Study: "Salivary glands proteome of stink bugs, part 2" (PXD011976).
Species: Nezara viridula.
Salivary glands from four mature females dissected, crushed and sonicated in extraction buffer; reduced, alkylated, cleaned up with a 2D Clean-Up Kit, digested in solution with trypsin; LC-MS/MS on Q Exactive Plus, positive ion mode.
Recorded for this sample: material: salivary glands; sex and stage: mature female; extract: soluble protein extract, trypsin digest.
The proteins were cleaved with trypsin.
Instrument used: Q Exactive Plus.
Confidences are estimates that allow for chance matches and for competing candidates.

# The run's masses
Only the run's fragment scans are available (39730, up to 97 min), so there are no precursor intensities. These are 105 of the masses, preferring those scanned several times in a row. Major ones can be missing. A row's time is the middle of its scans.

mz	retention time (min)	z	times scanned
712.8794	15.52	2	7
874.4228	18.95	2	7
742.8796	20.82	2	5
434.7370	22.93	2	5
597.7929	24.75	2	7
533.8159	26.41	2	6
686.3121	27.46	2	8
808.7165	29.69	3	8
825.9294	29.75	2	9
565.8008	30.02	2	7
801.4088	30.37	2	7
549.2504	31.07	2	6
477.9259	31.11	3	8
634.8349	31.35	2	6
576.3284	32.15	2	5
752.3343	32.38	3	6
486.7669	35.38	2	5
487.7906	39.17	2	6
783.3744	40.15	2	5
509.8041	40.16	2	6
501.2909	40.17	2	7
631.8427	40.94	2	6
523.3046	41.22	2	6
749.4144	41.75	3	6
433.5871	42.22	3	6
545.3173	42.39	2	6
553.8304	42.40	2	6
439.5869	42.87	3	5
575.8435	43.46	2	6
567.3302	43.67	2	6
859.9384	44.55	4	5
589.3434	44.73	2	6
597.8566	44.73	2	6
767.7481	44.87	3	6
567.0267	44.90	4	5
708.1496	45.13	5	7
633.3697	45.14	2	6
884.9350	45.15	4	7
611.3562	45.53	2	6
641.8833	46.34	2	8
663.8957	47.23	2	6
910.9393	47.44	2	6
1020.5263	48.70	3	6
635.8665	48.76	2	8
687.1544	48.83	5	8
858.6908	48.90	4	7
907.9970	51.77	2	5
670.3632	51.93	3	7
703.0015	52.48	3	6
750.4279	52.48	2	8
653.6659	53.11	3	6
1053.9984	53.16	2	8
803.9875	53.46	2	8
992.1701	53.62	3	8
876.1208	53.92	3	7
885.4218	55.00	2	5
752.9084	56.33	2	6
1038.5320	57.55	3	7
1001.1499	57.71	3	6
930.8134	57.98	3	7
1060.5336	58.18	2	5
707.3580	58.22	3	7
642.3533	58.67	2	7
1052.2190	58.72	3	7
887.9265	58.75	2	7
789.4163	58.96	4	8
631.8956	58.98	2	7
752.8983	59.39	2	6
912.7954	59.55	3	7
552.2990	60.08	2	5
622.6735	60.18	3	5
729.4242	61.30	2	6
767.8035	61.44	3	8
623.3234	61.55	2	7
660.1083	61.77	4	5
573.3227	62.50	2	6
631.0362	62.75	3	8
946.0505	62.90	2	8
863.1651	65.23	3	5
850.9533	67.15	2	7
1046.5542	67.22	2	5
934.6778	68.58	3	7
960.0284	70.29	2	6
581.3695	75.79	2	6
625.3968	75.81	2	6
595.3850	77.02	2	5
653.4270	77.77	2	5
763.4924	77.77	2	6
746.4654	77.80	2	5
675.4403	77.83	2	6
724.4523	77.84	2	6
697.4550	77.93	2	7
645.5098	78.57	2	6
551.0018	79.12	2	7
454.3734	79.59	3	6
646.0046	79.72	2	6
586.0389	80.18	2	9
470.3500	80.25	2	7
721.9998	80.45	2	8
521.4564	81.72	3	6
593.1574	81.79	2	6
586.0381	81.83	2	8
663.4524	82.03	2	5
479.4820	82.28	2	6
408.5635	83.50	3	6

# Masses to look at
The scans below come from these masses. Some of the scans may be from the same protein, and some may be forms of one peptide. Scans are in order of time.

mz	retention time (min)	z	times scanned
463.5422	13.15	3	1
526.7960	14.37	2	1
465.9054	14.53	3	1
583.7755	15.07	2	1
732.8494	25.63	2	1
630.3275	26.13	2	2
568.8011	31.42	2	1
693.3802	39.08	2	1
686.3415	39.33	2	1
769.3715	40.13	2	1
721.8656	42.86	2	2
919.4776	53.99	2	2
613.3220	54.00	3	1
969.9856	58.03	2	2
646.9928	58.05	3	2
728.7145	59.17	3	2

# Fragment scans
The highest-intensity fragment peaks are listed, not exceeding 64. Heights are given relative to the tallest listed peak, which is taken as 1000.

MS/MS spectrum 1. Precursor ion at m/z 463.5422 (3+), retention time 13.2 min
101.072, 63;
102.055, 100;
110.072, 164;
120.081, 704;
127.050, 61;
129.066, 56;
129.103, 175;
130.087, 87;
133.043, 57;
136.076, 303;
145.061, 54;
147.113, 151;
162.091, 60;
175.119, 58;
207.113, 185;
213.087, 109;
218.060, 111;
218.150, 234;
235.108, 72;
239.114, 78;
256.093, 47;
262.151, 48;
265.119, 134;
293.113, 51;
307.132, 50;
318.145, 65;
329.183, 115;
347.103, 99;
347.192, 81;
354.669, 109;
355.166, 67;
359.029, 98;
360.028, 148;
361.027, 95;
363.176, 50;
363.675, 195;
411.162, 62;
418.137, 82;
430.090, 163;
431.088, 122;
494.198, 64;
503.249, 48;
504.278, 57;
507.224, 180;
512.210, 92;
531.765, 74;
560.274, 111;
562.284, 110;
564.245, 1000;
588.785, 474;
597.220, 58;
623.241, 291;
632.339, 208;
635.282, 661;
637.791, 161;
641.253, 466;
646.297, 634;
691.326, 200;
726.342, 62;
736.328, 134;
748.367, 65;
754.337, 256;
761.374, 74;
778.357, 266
What each peak is:
y1	147.113
y2	218.150
y3	347.192
y4	507.224
y5	564.245
y6	635.282
y6(2+)	318.145
y7	748.367
b4	411.162
b5	512.210
b6	641.253
b7	754.337
y1-H2O	129.103
y1-NH3	130.087
y3-H2O	329.183
b3-H2O	256.093
b5-H2O	494.198
b6-H2O	623.241
b7-H2O	736.328
a2	145.061
a7	726.342
int. AG-CO	101.072
int. AG	129.066
int. GC[Carbamidomethyl]	218.060
int. TH	239.114
int. GC[Carbamidomethyl]E	347.103
int. AGC[Carbamidomethyl]E	418.137
Imm-E	102.055
Imm-H	110.072
Imm-C(cam)	133.043
Hits:
1. DGTHTELAGC[Carbamidomethyl]EAK 99%

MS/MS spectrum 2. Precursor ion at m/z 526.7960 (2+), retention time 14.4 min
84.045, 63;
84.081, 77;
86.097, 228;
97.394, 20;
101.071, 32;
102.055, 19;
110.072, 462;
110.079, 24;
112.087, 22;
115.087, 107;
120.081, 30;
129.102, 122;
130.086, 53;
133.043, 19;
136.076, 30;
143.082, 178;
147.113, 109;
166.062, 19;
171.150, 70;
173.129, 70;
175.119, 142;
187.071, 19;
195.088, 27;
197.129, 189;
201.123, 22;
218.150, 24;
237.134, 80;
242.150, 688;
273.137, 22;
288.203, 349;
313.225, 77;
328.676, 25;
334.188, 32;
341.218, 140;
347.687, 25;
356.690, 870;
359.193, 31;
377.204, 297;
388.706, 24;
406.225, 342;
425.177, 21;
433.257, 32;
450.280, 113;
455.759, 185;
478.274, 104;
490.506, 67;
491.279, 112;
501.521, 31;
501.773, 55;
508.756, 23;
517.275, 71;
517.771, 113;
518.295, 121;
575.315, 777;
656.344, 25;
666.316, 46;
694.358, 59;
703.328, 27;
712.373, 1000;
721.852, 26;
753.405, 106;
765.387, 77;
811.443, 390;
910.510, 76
What each peak is:
y1	175.119
y2	288.203
y4	518.295
y5	575.315
y6	712.373
y6(2+)	356.690
y7	811.443
y7(2+)	406.225
y8	910.510
y8(2+)	455.759
y9(2+)	491.279
b2	143.082
b3	242.150
b4	341.218
b5	478.274
b8	765.387
y6-H2O	694.358
y6-H2O(2+)	347.687
a2	115.087
a4	313.225
a5	450.280
int. HG	195.088
int. VH	237.134
int. HGTE	425.177
Imm-E-H2O	84.045
Imm-L/I	86.097
Imm-E	102.055
Imm-H	110.072
Imm-R-NH3	112.087
Hits:
1. AAVVHGTELR 99%

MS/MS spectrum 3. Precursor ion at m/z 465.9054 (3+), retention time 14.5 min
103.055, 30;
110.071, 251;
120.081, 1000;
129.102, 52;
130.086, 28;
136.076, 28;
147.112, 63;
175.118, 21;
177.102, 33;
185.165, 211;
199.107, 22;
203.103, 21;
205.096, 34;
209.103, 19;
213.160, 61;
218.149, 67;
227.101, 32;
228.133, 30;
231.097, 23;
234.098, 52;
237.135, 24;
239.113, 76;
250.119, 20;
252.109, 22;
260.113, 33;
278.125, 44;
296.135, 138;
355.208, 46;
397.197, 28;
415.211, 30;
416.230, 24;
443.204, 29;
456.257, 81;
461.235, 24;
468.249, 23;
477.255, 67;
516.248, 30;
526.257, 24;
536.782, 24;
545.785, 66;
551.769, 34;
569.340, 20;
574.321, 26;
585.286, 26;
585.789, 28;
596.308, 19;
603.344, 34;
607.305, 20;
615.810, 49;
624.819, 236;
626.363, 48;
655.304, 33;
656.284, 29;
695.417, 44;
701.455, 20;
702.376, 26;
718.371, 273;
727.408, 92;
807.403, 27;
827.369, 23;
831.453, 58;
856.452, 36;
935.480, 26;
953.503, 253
What each peak is:
y1	147.112
y2	218.149
y3	355.208
y4	456.257
y5	569.340
y6	626.363
y7	727.408
y8	856.452
y9	953.503
y9(2+)	477.255
y10(2+)	545.785
y11(2+)	596.308
y12(2+)	624.819
b2	205.096
b4	443.204
b8	827.369
y1-H2O	129.102
y1-NH3	130.086
y9-H2O(2+)	468.249
y10-H2O(2+)	536.782
y12-H2O(2+)	615.810
a2	177.102
a4	415.211
int. PE-CO	199.107
int. ET-CO	203.103
int. HA	209.103
int. PE	227.101
int. ET	231.097
int. TH	239.113
int. GTH-H2O	278.125
int. GTH	296.135
Imm-H	110.071
Imm-F	120.081
Hits:
1. FGTHPETGLTHAK 99%

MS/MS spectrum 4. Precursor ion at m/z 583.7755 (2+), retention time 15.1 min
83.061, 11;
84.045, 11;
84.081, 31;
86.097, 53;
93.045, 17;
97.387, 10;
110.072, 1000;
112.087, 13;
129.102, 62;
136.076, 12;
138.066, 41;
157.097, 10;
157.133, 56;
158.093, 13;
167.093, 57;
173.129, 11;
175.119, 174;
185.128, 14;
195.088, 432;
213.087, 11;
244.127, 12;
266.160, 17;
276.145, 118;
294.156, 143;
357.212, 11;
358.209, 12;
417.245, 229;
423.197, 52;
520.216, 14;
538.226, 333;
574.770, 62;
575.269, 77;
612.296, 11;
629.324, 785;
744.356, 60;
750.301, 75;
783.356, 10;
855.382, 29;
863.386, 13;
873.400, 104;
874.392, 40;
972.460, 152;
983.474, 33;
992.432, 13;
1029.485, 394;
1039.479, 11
What each peak is:
y1	175.119
y3	417.245
y5	629.324
y6	744.356
y7	873.400
y8	972.460
y9	1029.485
b2	195.088
b3	294.156
b4	423.197
b5	538.226
b7	750.301
b8	863.386
b9	992.432
y1-NH3	158.093
y5-NH3	612.296
y7-H2O	855.382
b3-H2O	276.145
b5-H2O	520.216
a2	167.093
a3	266.160
prec-H2O(2+)	574.770
int. GV-CO	129.102
int. GV	157.097
int. DP	213.087
Imm-E-H2O	84.045
Imm-L/I	86.097
Imm-H	110.072
Imm-R-NH3	112.087
prec-H2O(2+) 13C	575.269
Hits:
1. HGVEDPDIER 99%

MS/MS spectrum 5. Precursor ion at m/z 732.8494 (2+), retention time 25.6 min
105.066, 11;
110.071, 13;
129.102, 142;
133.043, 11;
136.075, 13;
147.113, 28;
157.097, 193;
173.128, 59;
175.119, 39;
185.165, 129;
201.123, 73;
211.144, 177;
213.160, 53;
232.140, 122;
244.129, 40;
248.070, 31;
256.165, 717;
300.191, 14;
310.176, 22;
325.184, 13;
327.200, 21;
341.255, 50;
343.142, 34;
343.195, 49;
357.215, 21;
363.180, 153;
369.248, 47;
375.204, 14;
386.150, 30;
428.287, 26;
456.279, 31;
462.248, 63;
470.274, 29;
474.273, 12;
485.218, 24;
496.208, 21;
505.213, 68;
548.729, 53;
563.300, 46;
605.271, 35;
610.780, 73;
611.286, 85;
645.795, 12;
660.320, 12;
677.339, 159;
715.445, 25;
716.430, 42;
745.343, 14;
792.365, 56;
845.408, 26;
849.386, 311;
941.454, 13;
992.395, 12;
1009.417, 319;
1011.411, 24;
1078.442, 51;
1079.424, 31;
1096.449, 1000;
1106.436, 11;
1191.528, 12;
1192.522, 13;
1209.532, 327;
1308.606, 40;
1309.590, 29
What each peak is:
y1	175.119
y2	232.140
y3	363.180
y4	462.248
y5	563.300
y6	677.339
y7	792.365
y8	849.386
y9	1009.417
y9(2+)	505.213
y10	1096.449
y10(2+)	548.729
y11	1209.532
y11(2+)	605.271
y12	1308.606
b2	157.097
b3	256.165
b4	369.248
b5	456.279
y9-NH3	992.395
y9-H2O(2+)	496.208
y10-H2O	1078.442
y10-NH3	1079.424
y11-H2O	1191.528
y12-H2O(2+)	645.795
a2	129.102
a4	341.255
a5	428.287
int. IS-CO	173.128
int. VI-CO	185.165
int. IS	201.123
int. VI	213.160
int. SC[Carbamidomethyl]	248.070
int. VIS	300.191
Imm-C(cam)	133.043
y11-H2O 13C	1192.522
Hits:
1. GVVISC[Carbamidomethyl]GDNTVMGR 99%

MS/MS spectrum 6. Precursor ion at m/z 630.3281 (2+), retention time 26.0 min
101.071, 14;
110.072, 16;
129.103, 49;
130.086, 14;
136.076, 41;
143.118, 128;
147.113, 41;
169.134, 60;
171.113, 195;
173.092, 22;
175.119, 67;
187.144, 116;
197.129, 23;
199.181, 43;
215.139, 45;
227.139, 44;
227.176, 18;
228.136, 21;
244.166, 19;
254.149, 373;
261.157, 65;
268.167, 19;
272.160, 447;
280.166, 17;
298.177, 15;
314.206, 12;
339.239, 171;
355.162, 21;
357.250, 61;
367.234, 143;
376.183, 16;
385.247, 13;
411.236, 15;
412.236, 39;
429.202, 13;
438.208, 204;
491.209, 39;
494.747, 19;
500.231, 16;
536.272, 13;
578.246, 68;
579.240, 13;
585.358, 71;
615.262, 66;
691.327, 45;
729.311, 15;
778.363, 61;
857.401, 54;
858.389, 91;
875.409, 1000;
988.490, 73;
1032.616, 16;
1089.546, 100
What each peak is:
y1	147.113
y2	261.157
y3	376.183
y4	491.209
y5	578.246
y6	691.327
y7	778.363
y8	875.409
y8(2+)	438.208
y9	988.490
y9(2+)	494.747
y10	1089.546
b2	171.113
b3	272.160
b4	385.247
y1-H2O	129.103
y1-NH3	130.086
y8-H2O	857.401
y8-NH3	858.389
y8-H2O(2+)	429.202
y10-H2O(2+)	536.272
b3-H2O	254.149
b4-H2O	367.234
a2	143.118
a3	244.166
a4	357.250
int. AT	173.092
int. TL-CO	187.144
int. TL-H2O	197.129
int. TL	215.139
int. LPS-H2O	280.166
int. LPS	298.177
int. PSLSDD	615.262
Hits:
1. VATLPSLSDDNK 99%

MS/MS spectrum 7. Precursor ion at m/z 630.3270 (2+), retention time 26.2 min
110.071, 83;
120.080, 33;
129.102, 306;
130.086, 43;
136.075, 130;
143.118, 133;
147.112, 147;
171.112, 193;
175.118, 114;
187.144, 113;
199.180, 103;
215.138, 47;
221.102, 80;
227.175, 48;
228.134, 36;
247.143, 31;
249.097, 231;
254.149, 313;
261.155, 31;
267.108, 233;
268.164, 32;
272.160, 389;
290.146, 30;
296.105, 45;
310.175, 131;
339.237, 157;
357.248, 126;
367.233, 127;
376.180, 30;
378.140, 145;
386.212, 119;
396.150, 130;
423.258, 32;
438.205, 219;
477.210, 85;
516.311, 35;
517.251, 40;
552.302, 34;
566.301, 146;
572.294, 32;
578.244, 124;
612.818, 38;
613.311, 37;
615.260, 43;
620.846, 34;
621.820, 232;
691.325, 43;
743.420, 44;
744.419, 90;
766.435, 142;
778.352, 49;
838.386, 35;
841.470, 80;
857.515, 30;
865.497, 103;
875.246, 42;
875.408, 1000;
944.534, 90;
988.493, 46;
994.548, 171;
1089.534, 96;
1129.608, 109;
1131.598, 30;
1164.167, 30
Same precursor as scan 6 and at about the same time. Shared peaks include that scan's y3, y5, y6, y7, y8, y8(2+), y9 and y10.
What each peak is:
y1	147.112
y2	261.155
y3	376.180
y5	578.244
y6	691.325
y7	778.352
y8	875.408
y8(2+)	438.205
y9	988.493
y10	1089.534
b2	171.112
b3	272.160
y1-H2O	129.102
y1-NH3	130.086
b3-H2O	254.149
b4-H2O	367.233
a2	143.118
prec-NH3(2+)	621.820
int. TL-CO	187.144
int. TL	215.138
int. PSLSDD	615.260
Hits:
1. VATLPSLSDDNK 99%

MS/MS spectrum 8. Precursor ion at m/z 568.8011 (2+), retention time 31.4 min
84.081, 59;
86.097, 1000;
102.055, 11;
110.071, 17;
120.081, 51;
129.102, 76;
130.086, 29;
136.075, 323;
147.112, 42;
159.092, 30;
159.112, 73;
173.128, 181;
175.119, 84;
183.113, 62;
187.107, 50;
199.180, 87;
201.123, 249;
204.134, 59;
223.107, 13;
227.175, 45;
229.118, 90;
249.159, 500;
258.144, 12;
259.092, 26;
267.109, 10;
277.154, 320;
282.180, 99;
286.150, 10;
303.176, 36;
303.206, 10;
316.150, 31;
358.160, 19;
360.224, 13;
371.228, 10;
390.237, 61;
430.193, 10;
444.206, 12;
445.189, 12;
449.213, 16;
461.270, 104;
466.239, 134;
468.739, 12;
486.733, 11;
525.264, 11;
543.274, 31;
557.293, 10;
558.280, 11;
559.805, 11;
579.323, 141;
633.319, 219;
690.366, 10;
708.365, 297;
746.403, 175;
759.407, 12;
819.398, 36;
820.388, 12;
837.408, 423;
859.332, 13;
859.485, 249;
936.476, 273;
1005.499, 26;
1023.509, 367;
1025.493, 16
What each peak is:
y1	175.119
y2	303.176
y3	466.239
y4	579.323
y5	708.365
y6	837.408
y7	936.476
y7(2+)	468.739
y8	1023.509
b2	201.123
b5	558.280
y2-NH3	286.150
y3-NH3	449.213
y6-H2O	819.398
y6-NH3	820.388
y8-H2O	1005.499
b2-H2O	183.113
b3-H2O	282.180
a2	173.128
int. SV-CO	159.112
int. SV	187.107
int. VE	229.118
int. LY-CO	249.159
int. EE	259.092
int. LY	277.154
int. SVE	316.150
int. VEE	358.160
int. SVEE	445.189
Imm-L/I	86.097
Imm-E	102.055
Imm-Y	136.075
Hits:
1. ISVEELYQR 99%

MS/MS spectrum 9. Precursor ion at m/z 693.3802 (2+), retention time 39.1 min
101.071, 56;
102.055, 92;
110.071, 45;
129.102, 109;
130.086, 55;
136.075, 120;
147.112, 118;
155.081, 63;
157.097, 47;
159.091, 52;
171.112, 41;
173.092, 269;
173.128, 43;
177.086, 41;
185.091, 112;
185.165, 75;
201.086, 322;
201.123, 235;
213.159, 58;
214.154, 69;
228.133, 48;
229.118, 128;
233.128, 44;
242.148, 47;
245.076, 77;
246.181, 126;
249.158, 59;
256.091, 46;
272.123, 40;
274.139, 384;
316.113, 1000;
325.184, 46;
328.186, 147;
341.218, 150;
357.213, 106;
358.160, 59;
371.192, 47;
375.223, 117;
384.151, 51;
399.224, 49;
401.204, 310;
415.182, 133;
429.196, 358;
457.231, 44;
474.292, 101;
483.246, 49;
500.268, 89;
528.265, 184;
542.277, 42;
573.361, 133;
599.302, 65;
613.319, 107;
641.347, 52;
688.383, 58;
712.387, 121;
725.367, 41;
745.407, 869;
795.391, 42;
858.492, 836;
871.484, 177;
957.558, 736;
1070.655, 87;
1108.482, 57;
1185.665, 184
What each peak is:
y1	147.112
y2	246.181
y3	375.223
y4	474.292
y5	573.361
y6	688.383
y7	745.407
y8	858.492
y9	957.558
y11	1185.665
b2	201.086
b3	316.113
b4	429.196
b5	528.265
b6	641.347
y1-H2O	129.102
y1-NH3	130.086
y3-H2O	357.213
b8-H2O	795.391
a2	173.092
a4	401.204
a5	500.268
int. LG	171.112
int. IV-CO	185.165
int. DI-CO	201.123
int. IV	213.159
int. DI	229.118
int. ED	245.076
int. GDV	272.123
int. DIV	328.186
int. EDI	358.160
int. GDVV	371.192
int. EDIV	457.231
Imm-E	102.055
Hits:
1. AEDIVLGDVVEVK 99%

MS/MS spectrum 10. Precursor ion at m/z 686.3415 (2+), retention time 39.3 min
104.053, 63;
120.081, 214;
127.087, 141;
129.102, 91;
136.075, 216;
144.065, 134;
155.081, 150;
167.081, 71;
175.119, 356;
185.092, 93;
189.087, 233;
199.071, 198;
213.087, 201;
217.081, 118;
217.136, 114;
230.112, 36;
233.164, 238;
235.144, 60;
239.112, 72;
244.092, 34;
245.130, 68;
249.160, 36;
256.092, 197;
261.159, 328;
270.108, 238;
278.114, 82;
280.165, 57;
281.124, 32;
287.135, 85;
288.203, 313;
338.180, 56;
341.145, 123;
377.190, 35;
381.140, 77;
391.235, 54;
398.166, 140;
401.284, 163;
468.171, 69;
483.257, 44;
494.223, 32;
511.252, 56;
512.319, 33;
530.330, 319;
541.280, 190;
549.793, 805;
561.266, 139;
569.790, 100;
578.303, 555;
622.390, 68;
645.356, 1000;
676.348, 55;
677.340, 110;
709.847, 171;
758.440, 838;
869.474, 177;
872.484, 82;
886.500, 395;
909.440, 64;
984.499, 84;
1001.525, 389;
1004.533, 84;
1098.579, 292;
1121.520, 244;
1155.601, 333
What each peak is:
y1	175.119
y2	288.203
y3	401.284
y4	530.330
y5	645.356
y6	758.440
y7	886.500
y8	1001.525
y9	1098.579
y9(2+)	549.793
y10	1155.601
y10(2+)	578.303
b2	217.081
y4-H2O	512.319
y7-NH3	869.474
y8-NH3	984.499
y9-NH3(2+)	541.280
y10-NH3(2+)	569.790
b2-H2O	199.071
b3-H2O	256.092
b5-H2O	468.171
a2	189.087
prec-H2O(2+)	677.340
int. GP-CO	127.087
int. GP	155.081
int. PD-CO	185.092
int. PD	213.087
int. DQ	244.092
int. GPD	270.108
int. PDQ	341.145
int. GPDQ	398.166
Hits:
1. DTGPDQLDEILR 99%

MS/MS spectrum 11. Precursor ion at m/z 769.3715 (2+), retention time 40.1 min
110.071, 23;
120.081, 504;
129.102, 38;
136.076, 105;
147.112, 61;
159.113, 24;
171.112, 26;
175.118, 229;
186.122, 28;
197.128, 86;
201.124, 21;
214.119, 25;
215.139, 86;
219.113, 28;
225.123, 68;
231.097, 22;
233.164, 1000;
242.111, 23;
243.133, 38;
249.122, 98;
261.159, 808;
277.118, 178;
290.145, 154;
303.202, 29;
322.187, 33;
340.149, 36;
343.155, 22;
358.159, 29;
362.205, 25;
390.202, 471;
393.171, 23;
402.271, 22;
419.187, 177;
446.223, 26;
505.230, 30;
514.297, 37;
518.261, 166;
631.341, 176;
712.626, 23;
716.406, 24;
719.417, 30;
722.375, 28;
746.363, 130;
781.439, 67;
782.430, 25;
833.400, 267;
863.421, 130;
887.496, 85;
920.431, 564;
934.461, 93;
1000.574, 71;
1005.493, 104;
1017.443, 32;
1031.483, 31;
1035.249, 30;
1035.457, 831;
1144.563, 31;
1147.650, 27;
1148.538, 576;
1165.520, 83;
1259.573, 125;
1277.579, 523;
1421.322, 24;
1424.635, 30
What each peak is:
y1	175.118
y2	290.145
y3	419.187
y4	518.261
y5	631.341
y6	746.363
y7	833.400
y8	920.431
y9	1035.457
y10	1148.538
y11	1277.579
b2	261.159
b3	390.202
y9-H2O	1017.443
y11-H2O	1259.573
a2	233.164
a3	362.205
int. EL-CO	215.139
int. EL-H2O	225.123
int. EL	243.133
int. FE-CO	249.122
int. FE	277.118
int. ELD-H2O	340.149
int. ELD	358.159
int. FELD	505.230
Imm-F	120.081
Hits:
1. LFELDSSDIVEDR 99%

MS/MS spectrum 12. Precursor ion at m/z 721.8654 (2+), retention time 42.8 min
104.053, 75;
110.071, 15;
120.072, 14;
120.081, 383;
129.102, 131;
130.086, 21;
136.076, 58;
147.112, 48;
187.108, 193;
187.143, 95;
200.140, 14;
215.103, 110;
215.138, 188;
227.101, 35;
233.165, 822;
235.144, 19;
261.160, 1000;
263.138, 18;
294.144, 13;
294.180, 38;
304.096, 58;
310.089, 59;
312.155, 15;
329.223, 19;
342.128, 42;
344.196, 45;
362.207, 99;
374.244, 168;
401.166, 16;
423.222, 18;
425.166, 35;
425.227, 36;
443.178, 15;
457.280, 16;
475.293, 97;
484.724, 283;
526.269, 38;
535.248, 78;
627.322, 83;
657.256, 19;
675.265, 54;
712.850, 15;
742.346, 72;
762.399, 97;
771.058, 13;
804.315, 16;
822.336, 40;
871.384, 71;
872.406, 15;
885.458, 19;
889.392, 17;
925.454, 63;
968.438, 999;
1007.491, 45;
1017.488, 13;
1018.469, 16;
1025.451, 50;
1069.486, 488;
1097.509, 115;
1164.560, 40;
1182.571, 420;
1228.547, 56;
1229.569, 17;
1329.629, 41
What each peak is:
y1	147.112
y2	294.180
y3	425.227
y4	526.269
y5	627.322
y6	742.346
y7	871.384
y8	968.438
y8(2+)	484.724
y9	1069.486
y9(2+)	535.248
y10	1182.571
y11	1329.629
b2	261.160
b3	374.244
b4	475.293
y1-H2O	129.102
y1-NH3	130.086
y10-H2O	1164.560
b4-H2O	457.280
a2	233.165
int. IT-CO	187.143
int. IT	215.138
int. PE	227.101
int. PED	342.128
int. FIT-H2O	344.196
int. FIT	362.207
int. TPED	443.178
int. PEDTTM	675.265
Imm-M	104.053
Imm-F	120.081
Hits:
1. IFITPEDTTMFK 99%

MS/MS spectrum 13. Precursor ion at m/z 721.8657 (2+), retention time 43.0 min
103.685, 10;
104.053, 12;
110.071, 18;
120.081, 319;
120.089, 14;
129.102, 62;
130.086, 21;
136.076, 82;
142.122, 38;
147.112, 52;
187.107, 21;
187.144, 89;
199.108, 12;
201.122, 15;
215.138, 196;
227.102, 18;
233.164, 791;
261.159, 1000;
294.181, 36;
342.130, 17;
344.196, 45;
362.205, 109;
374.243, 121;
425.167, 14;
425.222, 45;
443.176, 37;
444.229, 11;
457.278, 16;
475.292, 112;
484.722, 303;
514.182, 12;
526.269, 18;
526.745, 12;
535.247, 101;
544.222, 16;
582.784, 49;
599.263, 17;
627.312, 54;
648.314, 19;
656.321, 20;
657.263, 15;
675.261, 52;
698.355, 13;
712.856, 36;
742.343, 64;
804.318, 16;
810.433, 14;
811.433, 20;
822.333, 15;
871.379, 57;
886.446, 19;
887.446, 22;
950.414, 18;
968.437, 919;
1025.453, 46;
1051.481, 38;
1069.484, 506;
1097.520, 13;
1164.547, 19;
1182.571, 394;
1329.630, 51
The same precursor as scan 12 and at about the same time. Shared peaks include scan 12's y6, y7, y8, y8(2+), y9, y9(2+), y10 and y11.
What each peak is:
y1	147.112
y2	294.181
y3	425.222
y4	526.269
y5	627.312
y6	742.343
y7	871.379
y8	968.437
y8(2+)	484.722
y9	1069.484
y9(2+)	535.247
y10	1182.571
y11	1329.630
b2	261.159
b3	374.243
b4	475.292
y1-H2O	129.102
y1-NH3	130.086
y9-H2O	1051.481
y10-H2O(2+)	582.784
y11-H2O(2+)	656.321
b4-H2O	457.278
a2	233.164
prec-H2O(2+)	712.856
int. IT-CO	187.144
int. TP	199.108
int. IT	215.138
int. PE	227.102
int. PED	342.130
int. FIT-H2O	344.196
int. FIT	362.205
int. TPED	443.176
int. PEDTT	544.222
int. PEDTTM	675.261
Imm-M	104.053
Imm-F	120.081
Hits:
1. IFITPEDTTMFK 99%

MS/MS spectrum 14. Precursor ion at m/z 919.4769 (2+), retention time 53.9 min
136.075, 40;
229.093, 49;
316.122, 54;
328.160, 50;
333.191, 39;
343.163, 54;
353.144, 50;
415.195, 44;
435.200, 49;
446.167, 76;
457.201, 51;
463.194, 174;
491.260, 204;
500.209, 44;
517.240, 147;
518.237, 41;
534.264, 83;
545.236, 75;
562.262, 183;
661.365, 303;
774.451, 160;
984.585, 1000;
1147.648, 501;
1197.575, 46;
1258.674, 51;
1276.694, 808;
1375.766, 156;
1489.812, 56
What each peak is:
y2	333.191
y4	491.260
y6	661.365
y7	774.451
y9	984.585
y10	1147.648
y11	1276.694
y12	1375.766
y13	1489.812
b4	463.194
b5	562.262
y11-H2O	1258.674
b4-NH3	446.167
b5-NH3	545.236
a4	435.200
a5	534.264
int. NN	229.093
int. NNV	328.160
int. NVE	343.163
int. SNNV	415.195
int. NNVE	457.201
Imm-Y	136.075
Hits:
1. FSNNVEYPLLGLGTWK 99%

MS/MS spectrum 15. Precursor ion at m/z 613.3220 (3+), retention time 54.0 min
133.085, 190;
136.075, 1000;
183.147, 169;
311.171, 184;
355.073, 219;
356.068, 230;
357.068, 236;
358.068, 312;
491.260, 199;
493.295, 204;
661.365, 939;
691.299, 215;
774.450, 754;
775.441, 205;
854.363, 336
Same neutral mass as scan 14, in a different charge state and at about the same time. Recurring here: scan 14's y4, y6 and y7.
What each peak is:
y4	491.260
y6	661.365
y7	774.450
b6	691.299
b7	854.363
Imm-Y	136.075
Hits:
1. FSNNVEYPLLGLGTWK 90%

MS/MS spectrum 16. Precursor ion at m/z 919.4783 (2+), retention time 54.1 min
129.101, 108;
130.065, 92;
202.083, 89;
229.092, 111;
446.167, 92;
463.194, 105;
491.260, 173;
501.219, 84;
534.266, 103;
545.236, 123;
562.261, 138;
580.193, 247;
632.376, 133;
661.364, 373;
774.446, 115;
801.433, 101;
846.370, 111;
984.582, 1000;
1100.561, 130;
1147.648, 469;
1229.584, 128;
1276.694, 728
The same neutral mass as scan 15, in a different charge state and at about the same time. The peaks in common include that scan's y4, y6 and y7.
What each peak is:
y4	491.260
y6	661.364
y7	774.446
y9	984.582
y10	1147.648
y11	1276.694
b4	463.194
b5	562.261
y1-H2O	129.101
b4-NH3	446.167
b5-NH3	545.236
a5	534.266
int. SN	202.083
int. NN	229.092
Hits:
1. FSNNVEYPLLGLGTWK 90%

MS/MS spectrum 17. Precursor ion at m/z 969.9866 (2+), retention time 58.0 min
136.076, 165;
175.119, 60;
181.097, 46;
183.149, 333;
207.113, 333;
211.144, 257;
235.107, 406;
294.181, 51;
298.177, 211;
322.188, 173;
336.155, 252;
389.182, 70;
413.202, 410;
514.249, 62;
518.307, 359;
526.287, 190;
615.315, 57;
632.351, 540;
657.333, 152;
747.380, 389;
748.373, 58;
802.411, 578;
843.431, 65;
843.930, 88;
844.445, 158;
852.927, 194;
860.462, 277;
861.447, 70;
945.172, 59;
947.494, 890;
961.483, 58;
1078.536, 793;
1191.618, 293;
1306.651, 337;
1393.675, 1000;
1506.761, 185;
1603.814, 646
What each peak is:
y1	175.119
y2	322.188
y4	518.307
y5	632.351
y6	747.380
y7	860.462
y8	947.494
y9	1078.536
y10	1191.618
y11	1306.651
y12	1393.675
y13	1506.761
y14	1603.814
y14(2+)	802.411
y15(2+)	852.927
b2	235.107
b3	336.155
y15-H2O(2+)	843.930
b6-H2O	615.315
b8-H2O	843.431
a2	207.113
int. PI-CO	183.149
int. PI	211.144
int. PIS	298.177
int. PISD	413.202
int. PISDL	526.287
Imm-Y	136.076
Hits:
1. AYTPISDLMSLDNPVFR 99%

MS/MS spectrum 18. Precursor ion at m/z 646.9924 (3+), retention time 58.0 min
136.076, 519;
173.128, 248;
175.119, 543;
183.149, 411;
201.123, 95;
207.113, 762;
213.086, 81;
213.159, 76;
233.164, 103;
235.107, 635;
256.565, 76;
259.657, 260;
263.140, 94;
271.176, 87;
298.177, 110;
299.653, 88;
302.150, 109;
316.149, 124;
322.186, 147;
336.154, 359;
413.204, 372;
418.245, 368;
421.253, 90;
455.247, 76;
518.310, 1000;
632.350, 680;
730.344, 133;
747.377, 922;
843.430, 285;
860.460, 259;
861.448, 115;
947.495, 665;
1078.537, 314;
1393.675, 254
Same neutral mass as scan 17, in a different charge state and at about the same time. The peaks in common include scan 17's y2, y4, y5, y6, y7, y8, y9 and y12.
What each peak is:
y1	175.119
y2	322.186
y3	421.253
y4	518.310
y4(2+)	259.657
y5	632.350
y6	747.377
y7	860.460
y8	947.495
y9	1078.537
y12	1393.675
b2	235.107
b3	336.154
b7-H2O	730.344
b8-H2O	843.430
a2	207.113
int. IS-CO	173.128
int. IS	201.123
int. PIS	298.177
int. ISD	316.149
int. PISD	413.204
Imm-Y	136.076
Hits:
1. AYTPISDLMSLDNPVFR 99%

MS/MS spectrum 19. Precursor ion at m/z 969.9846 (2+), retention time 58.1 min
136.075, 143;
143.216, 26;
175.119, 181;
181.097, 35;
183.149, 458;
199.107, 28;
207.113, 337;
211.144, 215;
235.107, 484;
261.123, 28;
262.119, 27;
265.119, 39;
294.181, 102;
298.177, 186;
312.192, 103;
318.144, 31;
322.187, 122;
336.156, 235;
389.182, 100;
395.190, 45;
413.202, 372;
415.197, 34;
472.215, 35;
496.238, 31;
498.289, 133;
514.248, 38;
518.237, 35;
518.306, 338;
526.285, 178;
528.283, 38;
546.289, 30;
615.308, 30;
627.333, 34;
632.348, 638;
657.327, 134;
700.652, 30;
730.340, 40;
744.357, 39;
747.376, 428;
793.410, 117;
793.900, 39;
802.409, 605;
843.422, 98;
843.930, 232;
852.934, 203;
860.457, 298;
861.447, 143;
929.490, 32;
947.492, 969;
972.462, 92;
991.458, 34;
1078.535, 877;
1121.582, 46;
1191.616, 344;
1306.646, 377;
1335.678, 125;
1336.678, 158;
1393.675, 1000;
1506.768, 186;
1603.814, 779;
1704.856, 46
The same neutral mass as scan 18, at another charge and at about the same time. Shared peaks include scan 18's y2, y4, y5, y6, y7, y8, y9 and y12.
What each peak is:
y1	175.119
y2	322.187
y4	518.306
y5	632.348
y6	747.376
y7	860.457
y8	947.492
y9	1078.535
y10	1191.616
y11	1306.646
y12	1393.675
y13	1506.768
y14	1603.814
y14(2+)	802.409
y15	1704.856
y15(2+)	852.934
b2	235.107
b3	336.156
b5	546.289
y8-H2O	929.490
y14-H2O(2+)	793.410
y14-NH3(2+)	793.900
y15-H2O(2+)	843.930
b3-H2O	318.144
b4-H2O	415.197
b5-H2O	528.283
b6-H2O	615.308
b7-H2O	730.340
b8-H2O	843.422
a2	207.113
int. TP-H2O	181.097
int. PI-CO	183.149
int. TP	199.107
int. PI	211.144
int. YT	265.119
int. TPI-H2O	294.181
int. PIS	298.177
int. TPI	312.192
int. PISD	413.202
int. PISDL	526.285
int. PISDLM	657.327
Imm-Y	136.075
Hits:
1. AYTPISDLMSLDNPVFR 99%

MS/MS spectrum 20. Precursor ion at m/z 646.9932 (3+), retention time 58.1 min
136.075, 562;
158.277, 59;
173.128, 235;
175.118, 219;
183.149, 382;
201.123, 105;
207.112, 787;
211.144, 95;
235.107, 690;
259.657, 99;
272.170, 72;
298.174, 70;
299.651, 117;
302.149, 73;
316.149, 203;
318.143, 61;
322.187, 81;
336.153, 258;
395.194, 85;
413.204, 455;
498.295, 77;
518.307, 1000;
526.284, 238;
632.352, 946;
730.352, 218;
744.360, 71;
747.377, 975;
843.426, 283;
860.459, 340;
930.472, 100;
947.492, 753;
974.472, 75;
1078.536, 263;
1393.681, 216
Same neutral mass as scan 17, in a different charge state and at about the same time. Recurring here: scan 17's y2, y4, y5, y6, y7, y8, y9 and y12.
What each peak is:
y1	175.118
y2	322.187
y4	518.307
y4(2+)	259.657
y5	632.352
y6	747.377
y7	860.459
y8	947.492
y9	1078.536
y12	1393.681
b2	235.107
b3	336.153
y8-NH3	930.472
b3-H2O	318.143
b8-H2O	843.426
b9-H2O	974.472
a2	207.112
int. IS-CO	173.128
int. PI-CO	183.149
int. IS	201.123
int. PI	211.144
int. PIS	298.174
int. ISD	316.149
int. PISD	413.204
int. PISDL	526.284
Imm-Y	136.075
Hits:
1. AYTPISDLMSLDNPVFR 99%

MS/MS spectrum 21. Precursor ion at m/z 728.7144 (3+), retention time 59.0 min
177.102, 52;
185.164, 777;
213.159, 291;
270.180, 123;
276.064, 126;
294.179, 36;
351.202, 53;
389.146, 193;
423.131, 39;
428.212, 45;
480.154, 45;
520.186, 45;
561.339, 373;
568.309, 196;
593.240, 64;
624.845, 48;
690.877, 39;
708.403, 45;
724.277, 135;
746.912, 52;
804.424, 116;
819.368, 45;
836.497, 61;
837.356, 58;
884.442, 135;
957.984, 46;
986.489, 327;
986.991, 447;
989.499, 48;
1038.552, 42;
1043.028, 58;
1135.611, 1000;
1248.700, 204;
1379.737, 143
What each peak is:
y2	294.179
y3	351.202
y5	561.339
y6	708.403
y7	836.497
y9	1038.552
y10	1135.611
y10(2+)	568.309
y11	1248.700
y11(2+)	624.845
y12	1379.737
y13(2+)	746.912
y14(2+)	804.424
y15(2+)	884.442
y16(2+)	957.984
y17(2+)	986.489
y18(2+)	1043.028
b2	213.159
b3	270.180
a2	185.164
int. C[Carbamidomethyl]D	276.064
int. C[Carbamidomethyl]DL	389.146
int. FC[Carbamidomethyl]D	423.131
int. PSDK	428.212
int. GFC[Carbamidomethyl]D	480.154
int. C[Carbamidomethyl]DLM	520.186
y17(2+) 13C	986.991
Hits:
1. VLGFC[Carbamidomethyl]DLMLPSDKFPLGFK 99%

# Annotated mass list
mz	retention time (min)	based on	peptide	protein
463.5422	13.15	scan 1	DGTHTELAGC[Carbamidomethyl]EAK	L-type lectin-like domain-containing protein (A0A9P0HLC8)
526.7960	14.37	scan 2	AAVVHGTELR	Na(+)/K(+)-exchanging ATPase (A0A9P0H178)
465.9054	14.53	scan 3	FGTHPETGLTHAK	Na(+)/K(+)-exchanging ATPase (A0A9P0H178)
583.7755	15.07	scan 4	HGVEDPDIER	Transmembrane protein (A0A9P0MY54)
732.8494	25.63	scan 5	GVVISC[Carbamidomethyl]GDNTVMGR	Na(+)/K(+)-exchanging ATPase (A0A9P0H178)
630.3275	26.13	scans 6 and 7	VATLPSLSDDNK	Na(+)/K(+)-exchanging ATPase (A0A9P0H178)
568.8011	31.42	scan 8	ISVEELYQR	Na(+)/K(+)-exchanging ATPase (A0A9P0H178)
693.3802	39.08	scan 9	AEDIVLGDVVEVK	Na(+)/K(+)-exchanging ATPase (A0A9P0H178)
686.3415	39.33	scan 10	DTGPDQLDEILR	Na(+)/K(+)-exchanging ATPase (A0A9P0H178)
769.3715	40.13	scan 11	LFELDSSDIVEDR	L-type lectin-like domain-containing protein (A0A9P0HLC8)
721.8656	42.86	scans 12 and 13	IFITPEDTTMFK	Transmembrane protein (A0A9P0MY54)
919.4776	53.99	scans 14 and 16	FSNNVEYPLLGLGTWK	NADP-dependent oxidoreductase domain-containing protein (A0A9P0HFH8)
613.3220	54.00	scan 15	FSNNVEYPLLGLGTWK	NADP-dependent oxidoreductase domain-containing protein (A0A9P0HFH8)
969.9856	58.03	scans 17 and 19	AYTPISDLMSLDNPVFR	Transmembrane protein (A0A9P0MY54)
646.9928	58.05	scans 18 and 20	AYTPISDLMSLDNPVFR	Transmembrane protein (A0A9P0MY54)
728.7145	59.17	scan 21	VLGFC[Carbamidomethyl]DLMLPSDKFPLGFK	Na(+)/K(+)-exchanging ATPase (A0A9P0H178)

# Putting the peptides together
- Scans 1 and 11: 2 peptides of L-type lectin-like domain-containing protein (NEZAVI_LOCUS13129, A0A9P0HLC8). These scans cover residues 165-177 and 245-257 of its 321 residues.
- Scans 2, 3, 5, 6, 7, 8, 9, 10 and 21: 8 peptides of Na(+)/K(+)-exchanging ATPase (NEZAVI_LOCUS4218, A0A9P0H178). These scans cover residues 22-33, 69-90, 167-179, 241-254, 487-505 and 597-618 of its 755 residues.
- Scans 4, 12, 13, 17, 18, 19 and 20: 3 peptides of Transmembrane protein (NEZAVI_LOCUS14612, A0A9P0MY54). These scans cover residues 197-213, 242-253 and 257-266 of its 301 residues.